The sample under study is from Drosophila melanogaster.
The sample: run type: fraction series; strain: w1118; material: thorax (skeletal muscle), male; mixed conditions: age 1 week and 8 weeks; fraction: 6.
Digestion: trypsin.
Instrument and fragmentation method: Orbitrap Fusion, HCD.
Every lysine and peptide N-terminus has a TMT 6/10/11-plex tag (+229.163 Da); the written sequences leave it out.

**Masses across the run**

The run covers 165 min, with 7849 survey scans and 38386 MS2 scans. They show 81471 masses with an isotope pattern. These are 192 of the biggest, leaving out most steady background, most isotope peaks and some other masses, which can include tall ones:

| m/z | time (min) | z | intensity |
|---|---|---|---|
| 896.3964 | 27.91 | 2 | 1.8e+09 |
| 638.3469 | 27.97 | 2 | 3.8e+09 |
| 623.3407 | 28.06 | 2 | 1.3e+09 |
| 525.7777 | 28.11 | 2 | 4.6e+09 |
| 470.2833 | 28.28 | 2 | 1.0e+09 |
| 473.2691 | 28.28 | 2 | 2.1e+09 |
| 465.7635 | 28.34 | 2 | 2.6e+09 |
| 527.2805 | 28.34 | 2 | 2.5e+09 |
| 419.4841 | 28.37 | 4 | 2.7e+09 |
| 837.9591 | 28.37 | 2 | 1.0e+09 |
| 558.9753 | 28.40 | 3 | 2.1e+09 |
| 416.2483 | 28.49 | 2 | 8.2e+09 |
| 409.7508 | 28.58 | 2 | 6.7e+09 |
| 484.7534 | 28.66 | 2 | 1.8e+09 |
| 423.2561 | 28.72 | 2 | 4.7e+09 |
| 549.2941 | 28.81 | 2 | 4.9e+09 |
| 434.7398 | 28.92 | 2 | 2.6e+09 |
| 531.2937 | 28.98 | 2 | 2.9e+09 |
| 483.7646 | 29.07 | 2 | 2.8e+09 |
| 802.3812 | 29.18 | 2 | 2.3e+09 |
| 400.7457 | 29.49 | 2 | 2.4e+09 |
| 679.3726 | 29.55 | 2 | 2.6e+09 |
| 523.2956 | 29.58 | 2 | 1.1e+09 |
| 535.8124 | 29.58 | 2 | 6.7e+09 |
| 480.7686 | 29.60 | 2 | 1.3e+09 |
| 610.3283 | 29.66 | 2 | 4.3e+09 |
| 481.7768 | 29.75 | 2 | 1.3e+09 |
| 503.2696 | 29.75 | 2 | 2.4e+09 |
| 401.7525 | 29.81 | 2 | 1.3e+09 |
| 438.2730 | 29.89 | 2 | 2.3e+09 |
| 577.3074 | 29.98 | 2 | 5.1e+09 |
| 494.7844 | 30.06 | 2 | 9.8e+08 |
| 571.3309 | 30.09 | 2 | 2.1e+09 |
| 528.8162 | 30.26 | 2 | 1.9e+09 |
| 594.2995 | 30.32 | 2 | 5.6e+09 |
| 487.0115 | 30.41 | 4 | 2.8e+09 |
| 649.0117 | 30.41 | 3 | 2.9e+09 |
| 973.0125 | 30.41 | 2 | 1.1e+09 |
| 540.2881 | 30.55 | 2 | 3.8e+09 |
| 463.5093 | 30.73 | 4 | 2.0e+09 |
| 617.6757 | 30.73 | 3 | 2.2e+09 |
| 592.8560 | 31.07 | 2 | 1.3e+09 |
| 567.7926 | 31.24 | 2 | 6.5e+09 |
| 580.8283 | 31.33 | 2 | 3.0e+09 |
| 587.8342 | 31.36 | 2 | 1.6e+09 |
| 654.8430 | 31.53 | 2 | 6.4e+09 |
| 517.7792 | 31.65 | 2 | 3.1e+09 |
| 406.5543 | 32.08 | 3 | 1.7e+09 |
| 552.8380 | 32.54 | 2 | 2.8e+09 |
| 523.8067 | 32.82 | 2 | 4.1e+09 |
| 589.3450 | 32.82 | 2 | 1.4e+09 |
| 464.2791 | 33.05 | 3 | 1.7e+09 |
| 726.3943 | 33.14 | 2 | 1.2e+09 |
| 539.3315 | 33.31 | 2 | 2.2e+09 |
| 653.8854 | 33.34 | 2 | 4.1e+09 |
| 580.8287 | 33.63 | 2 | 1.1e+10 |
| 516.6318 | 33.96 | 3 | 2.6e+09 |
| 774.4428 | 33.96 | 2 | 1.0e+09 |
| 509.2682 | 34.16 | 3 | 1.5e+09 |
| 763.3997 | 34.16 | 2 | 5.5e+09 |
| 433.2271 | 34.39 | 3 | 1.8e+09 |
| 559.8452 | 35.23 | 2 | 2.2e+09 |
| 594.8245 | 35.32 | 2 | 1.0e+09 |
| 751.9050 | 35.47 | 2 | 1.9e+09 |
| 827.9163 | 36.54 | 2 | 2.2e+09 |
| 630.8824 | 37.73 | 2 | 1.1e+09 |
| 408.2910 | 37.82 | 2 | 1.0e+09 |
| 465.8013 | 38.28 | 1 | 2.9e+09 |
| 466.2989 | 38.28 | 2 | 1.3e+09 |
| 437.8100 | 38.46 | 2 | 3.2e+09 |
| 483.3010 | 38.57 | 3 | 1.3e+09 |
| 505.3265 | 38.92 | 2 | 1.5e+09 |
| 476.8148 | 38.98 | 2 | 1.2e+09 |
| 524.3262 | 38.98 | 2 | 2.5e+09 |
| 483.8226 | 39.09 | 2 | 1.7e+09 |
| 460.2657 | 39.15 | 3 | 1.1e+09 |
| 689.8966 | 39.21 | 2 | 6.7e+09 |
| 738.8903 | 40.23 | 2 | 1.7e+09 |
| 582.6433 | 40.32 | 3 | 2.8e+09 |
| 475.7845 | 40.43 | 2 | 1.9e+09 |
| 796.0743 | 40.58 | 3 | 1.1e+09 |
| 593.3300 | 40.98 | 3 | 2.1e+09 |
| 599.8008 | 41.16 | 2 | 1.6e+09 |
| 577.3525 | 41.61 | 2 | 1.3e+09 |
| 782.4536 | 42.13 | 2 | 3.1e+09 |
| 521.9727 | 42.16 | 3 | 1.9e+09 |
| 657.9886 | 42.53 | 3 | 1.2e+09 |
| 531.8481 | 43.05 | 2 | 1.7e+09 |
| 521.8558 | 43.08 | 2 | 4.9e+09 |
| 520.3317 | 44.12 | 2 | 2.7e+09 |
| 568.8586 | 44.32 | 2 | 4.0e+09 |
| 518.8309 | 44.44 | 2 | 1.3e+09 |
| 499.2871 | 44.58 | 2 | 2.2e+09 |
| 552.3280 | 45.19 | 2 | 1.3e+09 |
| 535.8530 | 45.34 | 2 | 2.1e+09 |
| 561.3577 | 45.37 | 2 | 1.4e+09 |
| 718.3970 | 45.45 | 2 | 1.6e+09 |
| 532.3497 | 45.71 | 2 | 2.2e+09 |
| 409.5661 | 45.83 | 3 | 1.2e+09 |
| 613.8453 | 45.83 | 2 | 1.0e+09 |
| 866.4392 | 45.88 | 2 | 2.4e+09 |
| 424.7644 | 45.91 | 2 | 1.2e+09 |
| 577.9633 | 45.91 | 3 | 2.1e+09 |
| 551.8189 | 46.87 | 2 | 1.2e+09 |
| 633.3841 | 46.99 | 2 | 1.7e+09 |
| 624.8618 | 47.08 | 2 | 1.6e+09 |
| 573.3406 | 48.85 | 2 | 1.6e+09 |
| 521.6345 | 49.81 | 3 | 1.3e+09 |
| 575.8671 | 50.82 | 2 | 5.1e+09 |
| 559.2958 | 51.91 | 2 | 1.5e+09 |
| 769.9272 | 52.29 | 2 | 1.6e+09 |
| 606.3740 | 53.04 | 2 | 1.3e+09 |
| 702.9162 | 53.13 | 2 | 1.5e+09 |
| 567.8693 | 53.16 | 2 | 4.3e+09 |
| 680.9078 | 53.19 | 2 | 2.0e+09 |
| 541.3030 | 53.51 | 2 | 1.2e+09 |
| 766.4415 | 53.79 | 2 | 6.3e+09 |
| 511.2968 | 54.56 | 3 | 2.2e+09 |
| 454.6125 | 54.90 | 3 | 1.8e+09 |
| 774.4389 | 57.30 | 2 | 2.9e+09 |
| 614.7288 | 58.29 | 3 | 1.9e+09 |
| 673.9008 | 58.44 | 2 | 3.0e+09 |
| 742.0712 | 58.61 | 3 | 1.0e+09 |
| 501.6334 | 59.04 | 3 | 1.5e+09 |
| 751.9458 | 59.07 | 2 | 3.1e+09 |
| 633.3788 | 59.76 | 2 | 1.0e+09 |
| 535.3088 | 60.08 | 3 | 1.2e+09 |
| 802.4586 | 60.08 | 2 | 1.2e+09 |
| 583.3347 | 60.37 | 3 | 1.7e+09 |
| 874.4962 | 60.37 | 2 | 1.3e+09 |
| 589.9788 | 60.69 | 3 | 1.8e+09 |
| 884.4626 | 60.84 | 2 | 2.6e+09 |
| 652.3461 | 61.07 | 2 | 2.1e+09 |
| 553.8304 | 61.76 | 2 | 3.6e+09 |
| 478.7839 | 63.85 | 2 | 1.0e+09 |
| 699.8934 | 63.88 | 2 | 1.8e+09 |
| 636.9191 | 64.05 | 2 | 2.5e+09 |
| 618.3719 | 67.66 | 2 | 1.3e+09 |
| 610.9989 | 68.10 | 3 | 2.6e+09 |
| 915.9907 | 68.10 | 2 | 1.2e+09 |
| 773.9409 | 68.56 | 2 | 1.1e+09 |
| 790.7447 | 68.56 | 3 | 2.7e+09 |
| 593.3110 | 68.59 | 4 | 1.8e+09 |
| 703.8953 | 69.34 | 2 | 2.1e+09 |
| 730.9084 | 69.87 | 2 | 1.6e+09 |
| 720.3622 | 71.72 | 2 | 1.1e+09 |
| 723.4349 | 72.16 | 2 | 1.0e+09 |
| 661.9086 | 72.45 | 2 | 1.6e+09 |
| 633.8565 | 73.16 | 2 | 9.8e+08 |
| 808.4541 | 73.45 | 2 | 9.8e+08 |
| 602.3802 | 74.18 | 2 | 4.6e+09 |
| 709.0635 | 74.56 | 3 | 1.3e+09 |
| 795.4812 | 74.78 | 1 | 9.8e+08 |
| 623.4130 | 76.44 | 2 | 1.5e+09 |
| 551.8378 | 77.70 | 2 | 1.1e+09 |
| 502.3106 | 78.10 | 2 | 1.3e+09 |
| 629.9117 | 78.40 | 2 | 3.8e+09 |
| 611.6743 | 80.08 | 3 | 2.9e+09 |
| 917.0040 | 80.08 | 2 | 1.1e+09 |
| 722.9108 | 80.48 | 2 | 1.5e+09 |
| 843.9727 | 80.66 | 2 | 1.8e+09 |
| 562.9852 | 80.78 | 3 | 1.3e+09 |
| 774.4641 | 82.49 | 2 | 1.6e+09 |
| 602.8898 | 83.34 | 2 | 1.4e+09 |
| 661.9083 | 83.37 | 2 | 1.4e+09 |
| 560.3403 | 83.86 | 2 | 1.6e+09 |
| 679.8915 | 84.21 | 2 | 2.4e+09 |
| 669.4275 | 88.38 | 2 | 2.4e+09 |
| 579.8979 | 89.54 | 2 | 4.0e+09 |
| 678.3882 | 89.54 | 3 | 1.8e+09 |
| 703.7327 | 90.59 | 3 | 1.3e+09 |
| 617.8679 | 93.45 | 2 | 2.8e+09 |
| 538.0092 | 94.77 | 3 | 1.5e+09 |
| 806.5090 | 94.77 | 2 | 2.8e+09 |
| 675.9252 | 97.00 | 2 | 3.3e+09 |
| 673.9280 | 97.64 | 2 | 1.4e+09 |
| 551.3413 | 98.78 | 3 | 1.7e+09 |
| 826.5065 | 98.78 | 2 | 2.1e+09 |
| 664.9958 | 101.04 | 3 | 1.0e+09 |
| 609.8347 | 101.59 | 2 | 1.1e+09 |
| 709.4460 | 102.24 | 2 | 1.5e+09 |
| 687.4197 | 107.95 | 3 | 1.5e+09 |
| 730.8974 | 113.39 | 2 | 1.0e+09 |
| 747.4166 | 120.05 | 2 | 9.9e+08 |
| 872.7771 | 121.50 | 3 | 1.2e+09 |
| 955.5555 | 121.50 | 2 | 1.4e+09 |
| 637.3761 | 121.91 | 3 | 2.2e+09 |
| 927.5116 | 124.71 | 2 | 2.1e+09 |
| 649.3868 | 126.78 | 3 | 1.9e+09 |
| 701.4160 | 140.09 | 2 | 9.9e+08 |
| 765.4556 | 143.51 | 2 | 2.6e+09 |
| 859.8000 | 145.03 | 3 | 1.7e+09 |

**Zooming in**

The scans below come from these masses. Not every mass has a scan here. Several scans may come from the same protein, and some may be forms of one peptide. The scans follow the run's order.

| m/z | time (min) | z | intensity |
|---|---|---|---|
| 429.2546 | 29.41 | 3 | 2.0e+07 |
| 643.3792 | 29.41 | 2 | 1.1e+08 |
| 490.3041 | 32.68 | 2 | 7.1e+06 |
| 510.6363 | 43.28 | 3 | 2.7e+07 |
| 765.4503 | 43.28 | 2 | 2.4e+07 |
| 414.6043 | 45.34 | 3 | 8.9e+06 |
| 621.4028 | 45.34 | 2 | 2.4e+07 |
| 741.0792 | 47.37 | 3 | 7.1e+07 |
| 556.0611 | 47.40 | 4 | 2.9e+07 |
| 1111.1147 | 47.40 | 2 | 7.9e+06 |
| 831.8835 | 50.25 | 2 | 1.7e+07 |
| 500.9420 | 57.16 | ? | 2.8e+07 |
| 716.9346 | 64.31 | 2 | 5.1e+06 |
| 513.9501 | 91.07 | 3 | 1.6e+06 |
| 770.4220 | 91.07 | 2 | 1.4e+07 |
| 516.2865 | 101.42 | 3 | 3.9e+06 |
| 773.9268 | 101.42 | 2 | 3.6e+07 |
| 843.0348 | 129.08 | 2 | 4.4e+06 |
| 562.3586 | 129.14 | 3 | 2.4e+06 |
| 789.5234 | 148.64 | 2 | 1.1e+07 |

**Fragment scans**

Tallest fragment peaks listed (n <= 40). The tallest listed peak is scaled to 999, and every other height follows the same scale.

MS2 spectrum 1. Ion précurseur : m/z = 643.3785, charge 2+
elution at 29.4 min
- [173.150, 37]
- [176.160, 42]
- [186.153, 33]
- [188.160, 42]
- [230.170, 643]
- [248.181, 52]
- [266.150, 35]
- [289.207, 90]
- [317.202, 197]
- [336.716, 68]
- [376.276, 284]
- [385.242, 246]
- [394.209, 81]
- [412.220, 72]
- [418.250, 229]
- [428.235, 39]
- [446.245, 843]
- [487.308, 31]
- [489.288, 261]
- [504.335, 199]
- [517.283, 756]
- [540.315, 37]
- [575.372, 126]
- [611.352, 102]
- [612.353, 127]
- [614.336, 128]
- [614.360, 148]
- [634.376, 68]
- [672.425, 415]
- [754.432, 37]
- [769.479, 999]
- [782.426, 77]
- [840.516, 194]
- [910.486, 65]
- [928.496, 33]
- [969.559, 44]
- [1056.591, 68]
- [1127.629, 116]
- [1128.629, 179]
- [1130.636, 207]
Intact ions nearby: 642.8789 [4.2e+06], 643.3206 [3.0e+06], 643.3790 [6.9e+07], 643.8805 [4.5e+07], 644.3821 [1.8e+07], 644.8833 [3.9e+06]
Top candidate: SEAPPAQK, 99%
Annotated peaks: 230.170 (cleaved tag), 266.150 (internal-APP), 289.207 (a1), 317.202 (b1), 336.716 (y4 2+), 376.276 (y1), 385.242 (y5 2+), 394.209 (internal-PPAQ), 418.250 (a2), 428.235 (b2-H2O), 446.245 (b2), 487.308 (y2-NH3), 489.288 (a3), 504.335 (y2), 517.283 (b3), 575.372 (y3), 614.336 (b4), 634.376 (precursor-H2O 2+), 672.425 (y4), 754.432 (a6), 769.479 (y5), 782.426 (b6), 840.516 (y6), 910.486 (b7), 969.559 (y7)

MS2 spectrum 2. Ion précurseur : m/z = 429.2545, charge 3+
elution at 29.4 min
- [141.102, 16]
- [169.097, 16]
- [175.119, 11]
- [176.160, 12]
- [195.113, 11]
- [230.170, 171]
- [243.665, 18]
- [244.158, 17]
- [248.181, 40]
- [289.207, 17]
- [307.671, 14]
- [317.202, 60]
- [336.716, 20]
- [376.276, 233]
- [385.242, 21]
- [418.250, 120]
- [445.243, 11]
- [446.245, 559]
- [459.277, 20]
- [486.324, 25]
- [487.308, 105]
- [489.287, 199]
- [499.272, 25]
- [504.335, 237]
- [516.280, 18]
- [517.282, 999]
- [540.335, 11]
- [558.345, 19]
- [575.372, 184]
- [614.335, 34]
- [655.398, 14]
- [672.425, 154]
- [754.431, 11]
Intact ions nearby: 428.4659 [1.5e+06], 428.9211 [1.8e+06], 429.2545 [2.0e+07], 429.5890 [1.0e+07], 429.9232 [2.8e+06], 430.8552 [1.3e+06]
The same neutral mass as scan 1, in a different charge state and at about the same time. Recurring here: scan 1's b3, b4, y1, y2, y3, y4, y4 2+ and y5 2+.
Top candidate: SEAPPAQK, 99%
Annotated peaks: 141.102 (internal-AP-CO), 169.097 (internal-AP), 195.113 (internal-PP), 230.170 (cleaved tag), 244.158 (y2-NH3 2+), 289.207 (a1), 317.202 (b1), 336.716 (y4 2+), 376.276 (y1), 385.242 (y5 2+), 418.250 (a2), 446.245 (b2), 486.324 (y2-H2O), 487.308 (y2-NH3), 489.287 (a3), 499.272 (b3-H2O), 504.335 (y2), 517.282 (b3), 558.345 (y3-NH3), 575.372 (y3), 614.335 (b4), 655.398 (y4-NH3), 672.425 (y4)

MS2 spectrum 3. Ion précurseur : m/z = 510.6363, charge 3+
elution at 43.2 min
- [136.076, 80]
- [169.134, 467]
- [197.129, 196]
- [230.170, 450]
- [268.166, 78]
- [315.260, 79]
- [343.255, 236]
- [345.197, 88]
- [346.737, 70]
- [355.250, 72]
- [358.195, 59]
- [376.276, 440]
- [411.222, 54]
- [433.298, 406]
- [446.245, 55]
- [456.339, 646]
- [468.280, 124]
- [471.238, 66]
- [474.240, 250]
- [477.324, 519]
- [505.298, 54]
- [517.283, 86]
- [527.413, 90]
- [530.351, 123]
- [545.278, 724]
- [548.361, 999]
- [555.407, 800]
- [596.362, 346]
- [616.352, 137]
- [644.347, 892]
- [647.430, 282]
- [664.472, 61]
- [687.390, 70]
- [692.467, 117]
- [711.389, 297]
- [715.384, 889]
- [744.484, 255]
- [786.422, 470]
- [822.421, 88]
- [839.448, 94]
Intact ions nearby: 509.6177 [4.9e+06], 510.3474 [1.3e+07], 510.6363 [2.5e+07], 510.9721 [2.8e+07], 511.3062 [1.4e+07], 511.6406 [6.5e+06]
Top candidate: DEAVAAPVATK, 99%
Annotated peaks: 169.134 (internal-PV-CO), 197.129 (internal-PV), 230.170 (cleaved tag), 268.166 (internal-APV), 345.197 (b1), 376.276 (y1), 446.245 (a2), 474.240 (b2), 477.324 (y2), 517.283 (a3), 530.351 (y3-H2O), 545.278 (b3), 548.361 (y3), 616.352 (a4), 644.347 (b4), 647.430 (y4), 687.390 (a5), 715.384 (b5), 744.484 (y5), 786.422 (b6)
Probable co-eluting peptide: ILVHQDYGK [z=3] - 433.298 (y2), 456.339 (b2), 555.407 (b3), 596.362 (y3), 692.467 (b4), 711.389 (y4), 839.448 (y5)

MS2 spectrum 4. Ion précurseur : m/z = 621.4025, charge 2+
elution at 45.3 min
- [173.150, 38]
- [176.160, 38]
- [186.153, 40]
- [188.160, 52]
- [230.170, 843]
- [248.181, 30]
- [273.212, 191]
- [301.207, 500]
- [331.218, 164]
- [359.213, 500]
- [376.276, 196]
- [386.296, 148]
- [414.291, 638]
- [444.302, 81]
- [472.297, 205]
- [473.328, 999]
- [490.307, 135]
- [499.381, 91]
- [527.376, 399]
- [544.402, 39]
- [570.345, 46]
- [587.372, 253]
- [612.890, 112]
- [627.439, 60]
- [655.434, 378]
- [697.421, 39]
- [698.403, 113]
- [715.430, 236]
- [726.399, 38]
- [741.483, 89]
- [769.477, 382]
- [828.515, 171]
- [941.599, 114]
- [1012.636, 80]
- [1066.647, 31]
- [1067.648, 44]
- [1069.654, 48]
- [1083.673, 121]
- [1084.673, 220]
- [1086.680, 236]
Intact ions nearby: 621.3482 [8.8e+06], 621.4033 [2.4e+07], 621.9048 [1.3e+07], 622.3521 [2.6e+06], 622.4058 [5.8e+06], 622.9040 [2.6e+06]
Top candidate: ALIQNPK, 99%
Annotated peaks: 230.170 (cleaved tag), 273.212 (a1), 301.207 (b1), 376.276 (y1), 386.296 (a2), 414.291 (b2), 473.328 (y2), 499.381 (a3), 527.376 (b3), 570.345 (y3-NH3), 587.372 (y3), 612.890 (precursor-NH3 2+), 627.439 (a4), 655.434 (b4), 697.421 (y4-H2O), 698.403 (y4-NH3), 715.430 (y4), 741.483 (a5), 769.477 (b5), 828.515 (y5), 941.599 (y6)

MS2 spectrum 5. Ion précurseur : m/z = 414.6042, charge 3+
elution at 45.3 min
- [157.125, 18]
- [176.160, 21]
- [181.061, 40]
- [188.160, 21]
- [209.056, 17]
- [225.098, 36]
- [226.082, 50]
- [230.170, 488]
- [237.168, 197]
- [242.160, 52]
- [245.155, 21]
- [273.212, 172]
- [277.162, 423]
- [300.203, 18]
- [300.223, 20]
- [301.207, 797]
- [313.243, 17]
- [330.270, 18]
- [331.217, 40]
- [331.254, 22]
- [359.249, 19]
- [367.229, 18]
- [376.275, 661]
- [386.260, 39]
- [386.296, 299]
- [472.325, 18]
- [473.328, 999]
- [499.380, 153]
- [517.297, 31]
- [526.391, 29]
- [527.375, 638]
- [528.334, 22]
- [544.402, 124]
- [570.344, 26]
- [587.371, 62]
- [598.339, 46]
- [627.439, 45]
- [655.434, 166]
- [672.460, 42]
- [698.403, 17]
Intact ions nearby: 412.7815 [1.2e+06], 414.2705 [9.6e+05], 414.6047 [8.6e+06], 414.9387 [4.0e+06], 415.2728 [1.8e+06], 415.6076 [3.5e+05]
The same neutral mass as scan 4, in a different charge state and at about the same time. Shared peaks include that scan's b1, b3, b4, y1, y2 and y3.
Top candidate: ALIQNPK, 90%
Annotated peaks: 230.170 (cleaved tag), 237.168 (y2 2+), 273.212 (a1), 301.207 (b1), 359.249 (y1-NH3), 376.275 (y1), 386.296 (a2), 473.328 (y2), 499.380 (a3), 527.375 (b3), 570.344 (y3-NH3), 587.371 (y3), 627.439 (a4), 655.434 (b4), 698.403 (y4-NH3)

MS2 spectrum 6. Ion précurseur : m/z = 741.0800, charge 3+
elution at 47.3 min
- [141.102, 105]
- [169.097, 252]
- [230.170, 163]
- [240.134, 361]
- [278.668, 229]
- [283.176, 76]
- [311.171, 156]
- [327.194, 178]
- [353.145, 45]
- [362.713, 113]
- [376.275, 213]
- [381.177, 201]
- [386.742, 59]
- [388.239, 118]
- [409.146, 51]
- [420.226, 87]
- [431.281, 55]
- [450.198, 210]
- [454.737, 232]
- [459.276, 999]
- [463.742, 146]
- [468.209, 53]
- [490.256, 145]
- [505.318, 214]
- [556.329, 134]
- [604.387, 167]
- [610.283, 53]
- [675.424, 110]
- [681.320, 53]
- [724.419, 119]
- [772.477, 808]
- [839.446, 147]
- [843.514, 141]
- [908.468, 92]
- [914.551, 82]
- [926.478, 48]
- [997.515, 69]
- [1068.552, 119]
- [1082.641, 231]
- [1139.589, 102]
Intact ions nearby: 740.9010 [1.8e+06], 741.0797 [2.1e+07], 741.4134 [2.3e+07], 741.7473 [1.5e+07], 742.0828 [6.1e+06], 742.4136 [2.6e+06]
Top candidate: SAAPPADSAAAPAAAPAVEK, 99%
Annotated peaks: 141.102 (internal-AP-CO), 169.097 (internal-AP), 230.170 (cleaved tag), 240.134 (internal-AAP), 311.171 (internal-AAAP), 376.275 (y1), 381.177 (internal-PPAD), 386.742 (y5 2+), 388.239 (b2), 431.281 (a3), 459.276 (b3), 468.209 (internal-PPADS), 505.318 (y2), 556.329 (b4), 604.387 (y3), 675.424 (y4), 724.419 (b6), 772.477 (y5), 839.446 (b7), 843.514 (y6), 908.468 (b8-H2O), 914.551 (y7), 926.478 (b8), 997.515 (b9), 1068.552 (b10), 1082.641 (y9), 1139.589 (b11)

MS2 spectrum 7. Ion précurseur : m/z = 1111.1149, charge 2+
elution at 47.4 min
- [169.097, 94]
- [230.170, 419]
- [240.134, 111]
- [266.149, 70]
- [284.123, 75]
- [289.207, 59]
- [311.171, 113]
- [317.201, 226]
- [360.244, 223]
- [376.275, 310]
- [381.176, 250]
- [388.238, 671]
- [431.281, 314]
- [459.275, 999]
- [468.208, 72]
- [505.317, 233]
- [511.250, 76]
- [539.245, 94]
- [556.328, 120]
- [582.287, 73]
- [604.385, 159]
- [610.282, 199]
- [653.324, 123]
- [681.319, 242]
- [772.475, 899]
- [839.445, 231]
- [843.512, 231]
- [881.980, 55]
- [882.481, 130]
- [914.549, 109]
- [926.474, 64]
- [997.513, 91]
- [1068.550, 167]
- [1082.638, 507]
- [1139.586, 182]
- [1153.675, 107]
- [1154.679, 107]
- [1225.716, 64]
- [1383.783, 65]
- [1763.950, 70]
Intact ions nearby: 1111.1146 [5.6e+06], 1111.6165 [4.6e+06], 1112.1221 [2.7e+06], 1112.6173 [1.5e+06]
The same neutral mass as scan 6, at another charge and at about the same time. Shared peaks include scan 6's b11, y1, y2, y3, y5, y6, y7 and y9.
Top candidate: SAAPPADSAAAPAAAPAVEK, 99%
Annotated peaks: 169.097 (internal-AP), 230.170 (cleaved tag), 240.134 (internal-AAP), 266.149 (internal-APP), 284.123 (internal-PAD), 289.207 (a1), 311.171 (internal-AAAP), 317.201 (b1), 360.244 (a2), 376.275 (y1), 381.176 (internal-PPAD), 388.238 (b2), 431.281 (a3), 459.275 (b3), 468.208 (internal-PPADS), 505.317 (y2), 539.245 (internal-PPADSA), 556.328 (b4), 604.385 (y3), 772.475 (y5), 839.445 (b7), 843.512 (y6), 881.980 (y17 2+), 914.549 (y7), 926.474 (b8), 997.513 (b9), 1068.550 (b10), 1082.638 (y9), 1139.586 (b11), 1153.675 (y10), 1154.679 (y10 iso1)

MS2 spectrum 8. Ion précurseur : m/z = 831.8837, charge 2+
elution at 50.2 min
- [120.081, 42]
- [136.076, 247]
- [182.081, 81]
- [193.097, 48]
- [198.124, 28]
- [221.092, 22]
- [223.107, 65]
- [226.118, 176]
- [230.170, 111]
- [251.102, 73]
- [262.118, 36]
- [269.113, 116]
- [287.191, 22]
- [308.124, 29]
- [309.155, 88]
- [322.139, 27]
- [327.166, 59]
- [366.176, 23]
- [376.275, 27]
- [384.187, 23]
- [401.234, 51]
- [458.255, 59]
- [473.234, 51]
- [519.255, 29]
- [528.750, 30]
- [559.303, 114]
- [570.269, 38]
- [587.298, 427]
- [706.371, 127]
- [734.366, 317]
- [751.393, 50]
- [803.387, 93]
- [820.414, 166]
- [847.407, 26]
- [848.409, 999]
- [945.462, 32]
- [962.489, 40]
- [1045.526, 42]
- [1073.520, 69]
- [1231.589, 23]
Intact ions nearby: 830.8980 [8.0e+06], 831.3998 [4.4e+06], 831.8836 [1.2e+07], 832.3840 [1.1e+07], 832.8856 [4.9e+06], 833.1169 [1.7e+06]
Top candidate: GNGEFNPQTGYSY, 99%
Annotated peaks: 120.081 (imm(F)), 136.076 (imm(Y)), 182.081 (y1), 193.097 (internal-GY-CO), 198.124 (internal-PQ-CO), 221.092 (internal-GY), 226.118 (internal-PQ), 230.170 (cleaved tag), 251.102 (y2-H2O), 262.118 (internal-FN), 269.113 (y2), 287.191 (b1), 308.124 (internal-GYS), 309.155 (internal-PQT-H2O), 322.139 (internal-TGY), 327.166 (internal-PQT), 384.187 (internal-PQTG), 401.234 (b2), 458.255 (b3), 559.303 (a4), 570.269 (b4-NH3), 587.298 (b4), 706.371 (a5), 734.366 (b5), 820.414 (a6), 848.409 (b6), 945.462 (b7), 1045.526 (a8), 1073.520 (b8), 1231.589 (b10)

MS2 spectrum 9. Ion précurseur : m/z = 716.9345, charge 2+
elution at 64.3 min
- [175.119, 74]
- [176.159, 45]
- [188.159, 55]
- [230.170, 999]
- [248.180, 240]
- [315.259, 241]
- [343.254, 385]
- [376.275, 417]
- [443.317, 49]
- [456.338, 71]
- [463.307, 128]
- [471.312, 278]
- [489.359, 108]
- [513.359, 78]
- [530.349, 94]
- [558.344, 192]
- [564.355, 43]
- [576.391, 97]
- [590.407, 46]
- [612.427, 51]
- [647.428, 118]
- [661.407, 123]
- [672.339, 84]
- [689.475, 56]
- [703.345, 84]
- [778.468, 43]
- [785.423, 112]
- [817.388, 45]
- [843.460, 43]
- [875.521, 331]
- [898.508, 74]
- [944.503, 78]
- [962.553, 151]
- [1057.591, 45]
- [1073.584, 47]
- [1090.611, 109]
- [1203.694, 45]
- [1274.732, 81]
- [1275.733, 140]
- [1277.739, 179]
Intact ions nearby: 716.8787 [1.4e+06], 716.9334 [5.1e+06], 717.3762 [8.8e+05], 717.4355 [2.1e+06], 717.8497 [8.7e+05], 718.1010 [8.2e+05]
Top candidate: IQSPMGTIK, 99%
Annotated peaks: 230.170 (cleaved tag), 315.259 (a1), 343.254 (b1), 376.275 (y1), 443.317 (a2), 471.312 (b2), 489.359 (y2), 530.349 (a3), 558.344 (b3), 590.407 (y3), 647.428 (y4), 778.468 (y5), 843.460 (b6), 875.521 (y6), 944.503 (b7), 962.553 (y7), 1057.591 (b8), 1073.584 (y8-NH3), 1090.611 (y8)

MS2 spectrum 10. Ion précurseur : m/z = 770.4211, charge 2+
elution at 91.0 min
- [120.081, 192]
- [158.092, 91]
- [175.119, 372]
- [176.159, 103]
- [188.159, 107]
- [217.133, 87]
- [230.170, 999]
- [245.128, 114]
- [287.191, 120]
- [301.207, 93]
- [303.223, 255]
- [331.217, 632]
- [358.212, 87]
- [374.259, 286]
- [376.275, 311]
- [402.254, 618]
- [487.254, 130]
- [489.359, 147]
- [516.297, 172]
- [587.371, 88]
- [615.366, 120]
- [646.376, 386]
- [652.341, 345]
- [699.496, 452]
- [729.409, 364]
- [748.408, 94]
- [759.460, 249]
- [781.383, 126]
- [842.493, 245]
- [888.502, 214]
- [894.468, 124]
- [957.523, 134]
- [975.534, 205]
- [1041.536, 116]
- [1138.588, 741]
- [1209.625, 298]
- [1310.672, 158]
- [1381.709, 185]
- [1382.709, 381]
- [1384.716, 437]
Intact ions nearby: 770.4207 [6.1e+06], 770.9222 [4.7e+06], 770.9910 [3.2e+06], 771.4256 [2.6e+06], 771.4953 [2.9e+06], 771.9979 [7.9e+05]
Top candidate: TAPFLESFATAR, 99%
Annotated peaks: 120.081 (imm(F)), 158.092 (y1-NH3), 175.119 (y1), 217.133 (internal-PF-CO), 230.170 (cleaved tag), 245.128 (internal-PF), 303.223 (a1), 331.217 (b1), 358.212 (internal-PFL), 374.259 (a2), 402.254 (b2), 487.254 (internal-PFLE), 646.376 (b4), 652.341 (y6), 759.460 (b5), 781.383 (y7), 888.502 (b6), 894.468 (y8), 957.523 (b7-H2O), 975.534 (b7), 1041.536 (y9), 1138.588 (y10), 1209.625 (y11)
Probable co-eluting peptide: ATNVNLPILK [z=2] - 376.275 (y1), 489.359 (y2), 516.297 (b3), 615.366 (b4), 699.496 (y4), 729.409 (b5), 842.493 (b6)

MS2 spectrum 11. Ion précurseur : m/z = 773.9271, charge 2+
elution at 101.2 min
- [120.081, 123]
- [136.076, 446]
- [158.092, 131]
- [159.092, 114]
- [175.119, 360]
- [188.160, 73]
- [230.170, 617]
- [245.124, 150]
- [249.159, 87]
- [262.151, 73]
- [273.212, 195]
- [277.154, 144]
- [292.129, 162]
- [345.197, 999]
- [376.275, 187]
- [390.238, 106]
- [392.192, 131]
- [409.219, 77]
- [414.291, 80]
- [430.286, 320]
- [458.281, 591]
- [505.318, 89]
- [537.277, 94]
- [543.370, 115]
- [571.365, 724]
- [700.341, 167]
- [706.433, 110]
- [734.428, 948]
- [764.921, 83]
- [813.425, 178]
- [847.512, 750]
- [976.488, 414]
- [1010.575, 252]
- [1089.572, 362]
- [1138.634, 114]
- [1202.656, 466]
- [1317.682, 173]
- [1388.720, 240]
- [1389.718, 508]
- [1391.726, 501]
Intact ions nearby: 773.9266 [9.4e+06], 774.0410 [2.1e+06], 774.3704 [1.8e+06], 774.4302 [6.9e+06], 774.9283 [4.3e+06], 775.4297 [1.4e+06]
Top candidate: DIIYLYQFSR, 99%
Annotated peaks: 120.081 (imm(F)), 136.076 (imm(Y)), 158.092 (y1-NH3), 175.119 (y1), 230.170 (cleaved tag), 245.124 (y2-NH3), 249.159 (internal-IY-CO), 262.151 (y2), 277.154 (internal-IY), 292.129 (internal-YQ), 345.197 (b1), 390.238 (internal-IIY), 392.192 (y3-NH3), 409.219 (y3), 430.286 (a2), 458.281 (b2), 537.277 (y4), 543.370 (a3), 571.365 (b3), 700.341 (y5), 706.433 (a4), 734.428 (b4), 764.921 (precursor-H2O 2+), 813.425 (y6), 847.512 (b5), 976.488 (y7), 1010.575 (b6), 1089.572 (y8), 1138.634 (b7), 1202.656 (y9)

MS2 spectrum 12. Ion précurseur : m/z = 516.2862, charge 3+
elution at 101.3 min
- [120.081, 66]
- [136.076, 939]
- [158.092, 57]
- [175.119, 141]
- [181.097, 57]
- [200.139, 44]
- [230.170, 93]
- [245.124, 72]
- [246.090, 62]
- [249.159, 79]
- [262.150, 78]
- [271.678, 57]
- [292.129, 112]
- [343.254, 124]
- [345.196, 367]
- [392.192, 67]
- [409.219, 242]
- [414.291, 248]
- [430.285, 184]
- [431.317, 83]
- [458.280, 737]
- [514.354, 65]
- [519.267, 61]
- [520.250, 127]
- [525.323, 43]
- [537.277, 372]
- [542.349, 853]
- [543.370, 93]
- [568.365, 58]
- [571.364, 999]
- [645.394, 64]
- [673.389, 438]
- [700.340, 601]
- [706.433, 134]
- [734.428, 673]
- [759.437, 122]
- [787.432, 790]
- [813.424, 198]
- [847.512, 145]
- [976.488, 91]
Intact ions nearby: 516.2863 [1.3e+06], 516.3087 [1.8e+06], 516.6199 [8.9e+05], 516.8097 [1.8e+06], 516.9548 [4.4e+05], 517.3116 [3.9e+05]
The same neutral mass as scan 11, in a different charge state and at about the same time. Shared peaks include that scan's b5, y1, y2, y3, y4, y5, y6 and y7.
Top candidate: DIIYLYQFSR, 99%
Annotated peaks: 120.081 (imm(F)), 136.076 (imm(Y)), 158.092 (y1-NH3), 175.119 (y1), 230.170 (cleaved tag), 245.124 (y2-NH3), 262.150 (y2), 292.129 (internal-YQ), 345.196 (b1), 392.192 (y3-NH3), 409.219 (y3), 430.285 (a2), 458.280 (b2), 519.267 (y4-H2O), 520.250 (y4-NH3), 537.277 (y4), 543.370 (a3), 571.364 (b3), 700.340 (y5), 706.433 (a4), 734.428 (b4), 813.424 (y6), 847.512 (b5), 976.488 (y7)

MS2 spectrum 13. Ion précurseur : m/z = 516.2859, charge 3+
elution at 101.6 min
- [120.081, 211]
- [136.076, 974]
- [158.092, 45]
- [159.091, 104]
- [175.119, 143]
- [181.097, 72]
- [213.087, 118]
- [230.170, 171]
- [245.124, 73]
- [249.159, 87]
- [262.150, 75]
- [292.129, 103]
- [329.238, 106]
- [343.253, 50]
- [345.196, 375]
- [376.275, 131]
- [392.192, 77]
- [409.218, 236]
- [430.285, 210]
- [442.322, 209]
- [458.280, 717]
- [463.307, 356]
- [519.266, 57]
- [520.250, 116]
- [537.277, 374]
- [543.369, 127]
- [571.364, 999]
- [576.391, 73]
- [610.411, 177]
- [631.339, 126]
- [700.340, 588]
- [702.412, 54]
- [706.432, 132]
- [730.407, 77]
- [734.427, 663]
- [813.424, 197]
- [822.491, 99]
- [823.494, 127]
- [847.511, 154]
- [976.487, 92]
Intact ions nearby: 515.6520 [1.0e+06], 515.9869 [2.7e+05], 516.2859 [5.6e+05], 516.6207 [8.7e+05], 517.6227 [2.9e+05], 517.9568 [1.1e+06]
The same precursor as scan 12 and at about the same time. The peaks in common include scan 12's b5, y1, y2, y3, y4, y5, y6 and y7.
Top candidate: DIIYLYQFSR, 99%
Annotated peaks: 120.081 (imm(F)), 136.076 (imm(Y)), 158.092 (y1-NH3), 175.119 (y1), 230.170 (cleaved tag), 245.124 (y2-NH3), 262.150 (y2), 292.129 (internal-YQ), 345.196 (b1), 392.192 (y3-NH3), 409.218 (y3), 430.285 (a2), 458.280 (b2), 519.266 (y4-H2O), 520.250 (y4-NH3), 537.277 (y4), 543.369 (a3), 571.364 (b3), 700.340 (y5), 706.432 (a4), 734.427 (b4), 813.424 (y6), 847.511 (b5), 976.487 (y7)

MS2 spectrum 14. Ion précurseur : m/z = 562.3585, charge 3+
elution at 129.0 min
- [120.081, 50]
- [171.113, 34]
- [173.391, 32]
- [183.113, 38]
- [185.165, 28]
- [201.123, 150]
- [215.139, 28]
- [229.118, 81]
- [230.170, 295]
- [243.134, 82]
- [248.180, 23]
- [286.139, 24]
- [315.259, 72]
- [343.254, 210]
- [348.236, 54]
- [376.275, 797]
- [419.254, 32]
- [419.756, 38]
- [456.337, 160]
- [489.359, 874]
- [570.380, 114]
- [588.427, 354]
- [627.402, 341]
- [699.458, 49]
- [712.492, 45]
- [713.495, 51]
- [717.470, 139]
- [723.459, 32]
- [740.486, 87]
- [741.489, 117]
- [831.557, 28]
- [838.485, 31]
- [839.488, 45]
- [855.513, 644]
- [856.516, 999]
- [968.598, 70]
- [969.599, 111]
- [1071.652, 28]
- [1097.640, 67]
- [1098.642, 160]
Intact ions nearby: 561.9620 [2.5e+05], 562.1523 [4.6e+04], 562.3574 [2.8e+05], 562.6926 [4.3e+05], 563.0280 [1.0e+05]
Top candidate: ILNGLDLEVLK, 99%
Annotated peaks: 171.113 (internal-GL), 201.123 (internal-LD-CO), 215.139 (internal-LE-CO), 229.118 (internal-LD), 230.170 (cleaved tag), 243.134 (internal-LE), 286.139 (internal-GLD), 315.259 (a1), 343.254 (b1), 376.275 (y1), 456.337 (b2), 489.359 (y2), 570.380 (b3), 588.427 (y3), 627.402 (b4), 699.458 (y4-H2O), 712.492 (a5), 717.470 (y4), 723.459 (b5-NH3), 740.486 (b5), 838.485 (b6-NH3), 855.513 (b6), 968.598 (b7), 1097.640 (b8)

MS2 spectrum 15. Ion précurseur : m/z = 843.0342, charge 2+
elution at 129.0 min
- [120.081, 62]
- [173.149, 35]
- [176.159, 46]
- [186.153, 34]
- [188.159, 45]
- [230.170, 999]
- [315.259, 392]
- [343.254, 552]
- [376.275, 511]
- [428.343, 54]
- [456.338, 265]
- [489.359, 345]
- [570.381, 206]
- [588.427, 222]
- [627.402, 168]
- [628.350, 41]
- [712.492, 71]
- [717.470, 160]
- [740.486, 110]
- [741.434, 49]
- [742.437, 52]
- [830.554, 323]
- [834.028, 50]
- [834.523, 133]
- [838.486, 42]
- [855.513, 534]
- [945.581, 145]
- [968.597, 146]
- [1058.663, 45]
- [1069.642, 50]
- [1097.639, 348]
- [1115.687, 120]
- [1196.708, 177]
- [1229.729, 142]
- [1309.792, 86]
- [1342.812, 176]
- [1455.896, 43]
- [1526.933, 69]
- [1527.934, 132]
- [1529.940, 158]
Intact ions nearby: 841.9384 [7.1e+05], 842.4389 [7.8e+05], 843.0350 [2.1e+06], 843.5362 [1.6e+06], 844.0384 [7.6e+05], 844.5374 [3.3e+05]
The same neutral mass as scan 14, in a different charge state and at about the same time. The peaks in common include that scan's b5, b6, b7, b8, y1, y2, y3 and y4.
Top candidate: ILNGLDLEVLK, 99%
Annotated peaks: 230.170 (cleaved tag), 315.259 (a1), 343.254 (b1), 376.275 (y1), 428.343 (a2), 456.338 (b2), 489.359 (y2), 570.381 (b3), 588.427 (y3), 627.402 (b4), 712.492 (a5), 717.470 (y4), 740.486 (b5), 830.554 (y5), 834.028 (precursor-H2O 2+), 834.523 (precursor-NH3 2+), 838.486 (b6-NH3), 855.513 (b6), 945.581 (y6), 968.597 (b7), 1058.663 (y7), 1069.642 (a8), 1097.639 (b8), 1115.687 (y8), 1196.708 (b9), 1229.729 (y9), 1309.792 (b10), 1342.812 (y10)

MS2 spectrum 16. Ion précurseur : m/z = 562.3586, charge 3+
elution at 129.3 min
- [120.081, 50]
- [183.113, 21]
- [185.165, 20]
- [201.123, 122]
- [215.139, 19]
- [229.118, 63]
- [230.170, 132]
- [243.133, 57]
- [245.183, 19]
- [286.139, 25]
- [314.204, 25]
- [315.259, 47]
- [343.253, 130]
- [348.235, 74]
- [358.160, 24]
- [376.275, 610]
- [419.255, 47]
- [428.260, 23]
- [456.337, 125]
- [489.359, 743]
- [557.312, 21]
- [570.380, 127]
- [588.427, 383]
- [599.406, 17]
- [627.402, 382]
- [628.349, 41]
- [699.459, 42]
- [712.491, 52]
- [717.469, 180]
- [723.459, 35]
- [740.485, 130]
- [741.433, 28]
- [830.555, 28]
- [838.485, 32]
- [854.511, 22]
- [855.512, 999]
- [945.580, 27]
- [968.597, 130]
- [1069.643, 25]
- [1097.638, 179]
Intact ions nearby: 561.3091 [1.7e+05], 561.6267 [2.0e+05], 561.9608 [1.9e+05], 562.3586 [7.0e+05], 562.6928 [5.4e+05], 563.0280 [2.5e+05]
Same neutral mass as scan 15, at another charge and at about the same time. Recurring here: that scan's b7, b8, y1, y2, y3, y4, y5 and y6.
Top candidate: ILNGLDLEVLK, 99%
Annotated peaks: 201.123 (internal-LD-CO), 215.139 (internal-LE-CO), 229.118 (internal-LD), 230.170 (cleaved tag), 243.133 (internal-LE), 245.183 (y2 2+), 286.139 (internal-GLD), 315.259 (a1), 343.253 (b1), 358.160 (internal-DLE), 376.275 (y1), 456.337 (b2), 489.359 (y2), 570.380 (b3), 588.427 (y3), 599.406 (a4), 627.402 (b4), 699.459 (y4-H2O), 712.491 (a5), 717.469 (y4), 723.459 (b5-NH3), 740.485 (b5), 830.555 (y5), 838.485 (b6-NH3), 855.512 (b6), 945.580 (y6), 968.597 (b7), 1069.643 (a8), 1097.638 (b8)

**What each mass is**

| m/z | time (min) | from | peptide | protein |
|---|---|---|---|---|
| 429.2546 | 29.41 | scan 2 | SEAPPAQK | fax |
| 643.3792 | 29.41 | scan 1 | SEAPPAQK | fax |
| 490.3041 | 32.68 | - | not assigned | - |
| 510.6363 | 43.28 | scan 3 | DEAVAAPVATK | fax |
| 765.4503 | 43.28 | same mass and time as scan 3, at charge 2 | DEAVAAPVATK | fax |
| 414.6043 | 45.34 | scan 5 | ALIQNPK | Mdr65 |
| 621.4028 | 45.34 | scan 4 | ALIQNPK | Mdr65 |
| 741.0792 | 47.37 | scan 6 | SAAPPADSAAAPAAAPAVEK | fax |
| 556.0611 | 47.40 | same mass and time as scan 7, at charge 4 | SAAPPADSAAAPAAAPAVEK | fax |
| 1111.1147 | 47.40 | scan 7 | SAAPPADSAAAPAAAPAVEK | fax |
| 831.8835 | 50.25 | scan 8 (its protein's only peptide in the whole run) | GNGEFNPQTGYSY | Cpr47Ef (rests on one peptide) |
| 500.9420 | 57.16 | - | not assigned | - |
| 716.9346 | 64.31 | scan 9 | IQSPMGTIK | Mdr65 |
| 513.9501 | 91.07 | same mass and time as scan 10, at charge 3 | TAPFLESFATAR | Mdr65 |
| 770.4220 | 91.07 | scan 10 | TAPFLESFATAR | Mdr65 |
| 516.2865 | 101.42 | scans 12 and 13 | DIIYLYQFSR | fax |
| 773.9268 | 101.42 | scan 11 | DIIYLYQFSR | fax |
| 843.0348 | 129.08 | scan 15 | ILNGLDLEVLK | Mdr65 |
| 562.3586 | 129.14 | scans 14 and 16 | ILNGLDLEVLK | Mdr65 |
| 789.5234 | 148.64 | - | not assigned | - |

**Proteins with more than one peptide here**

- Scans 1, 2, 3, 6, 7, 11, 12 and 13: 4 peptides of Failed axon connections (fax, Q95RI5). These scans cover residues 28-47, 75-93 and 104-113 of its 418 residues.
- Scans 4, 5, 9, 10, 14, 15 and 16: 4 peptides of Multidrug resistance protein homolog 65 (Mdr65, Q00748). These scans cover residues 360-371, 557-563, 1038-1046 and 1076-1086 of its 1302 residues.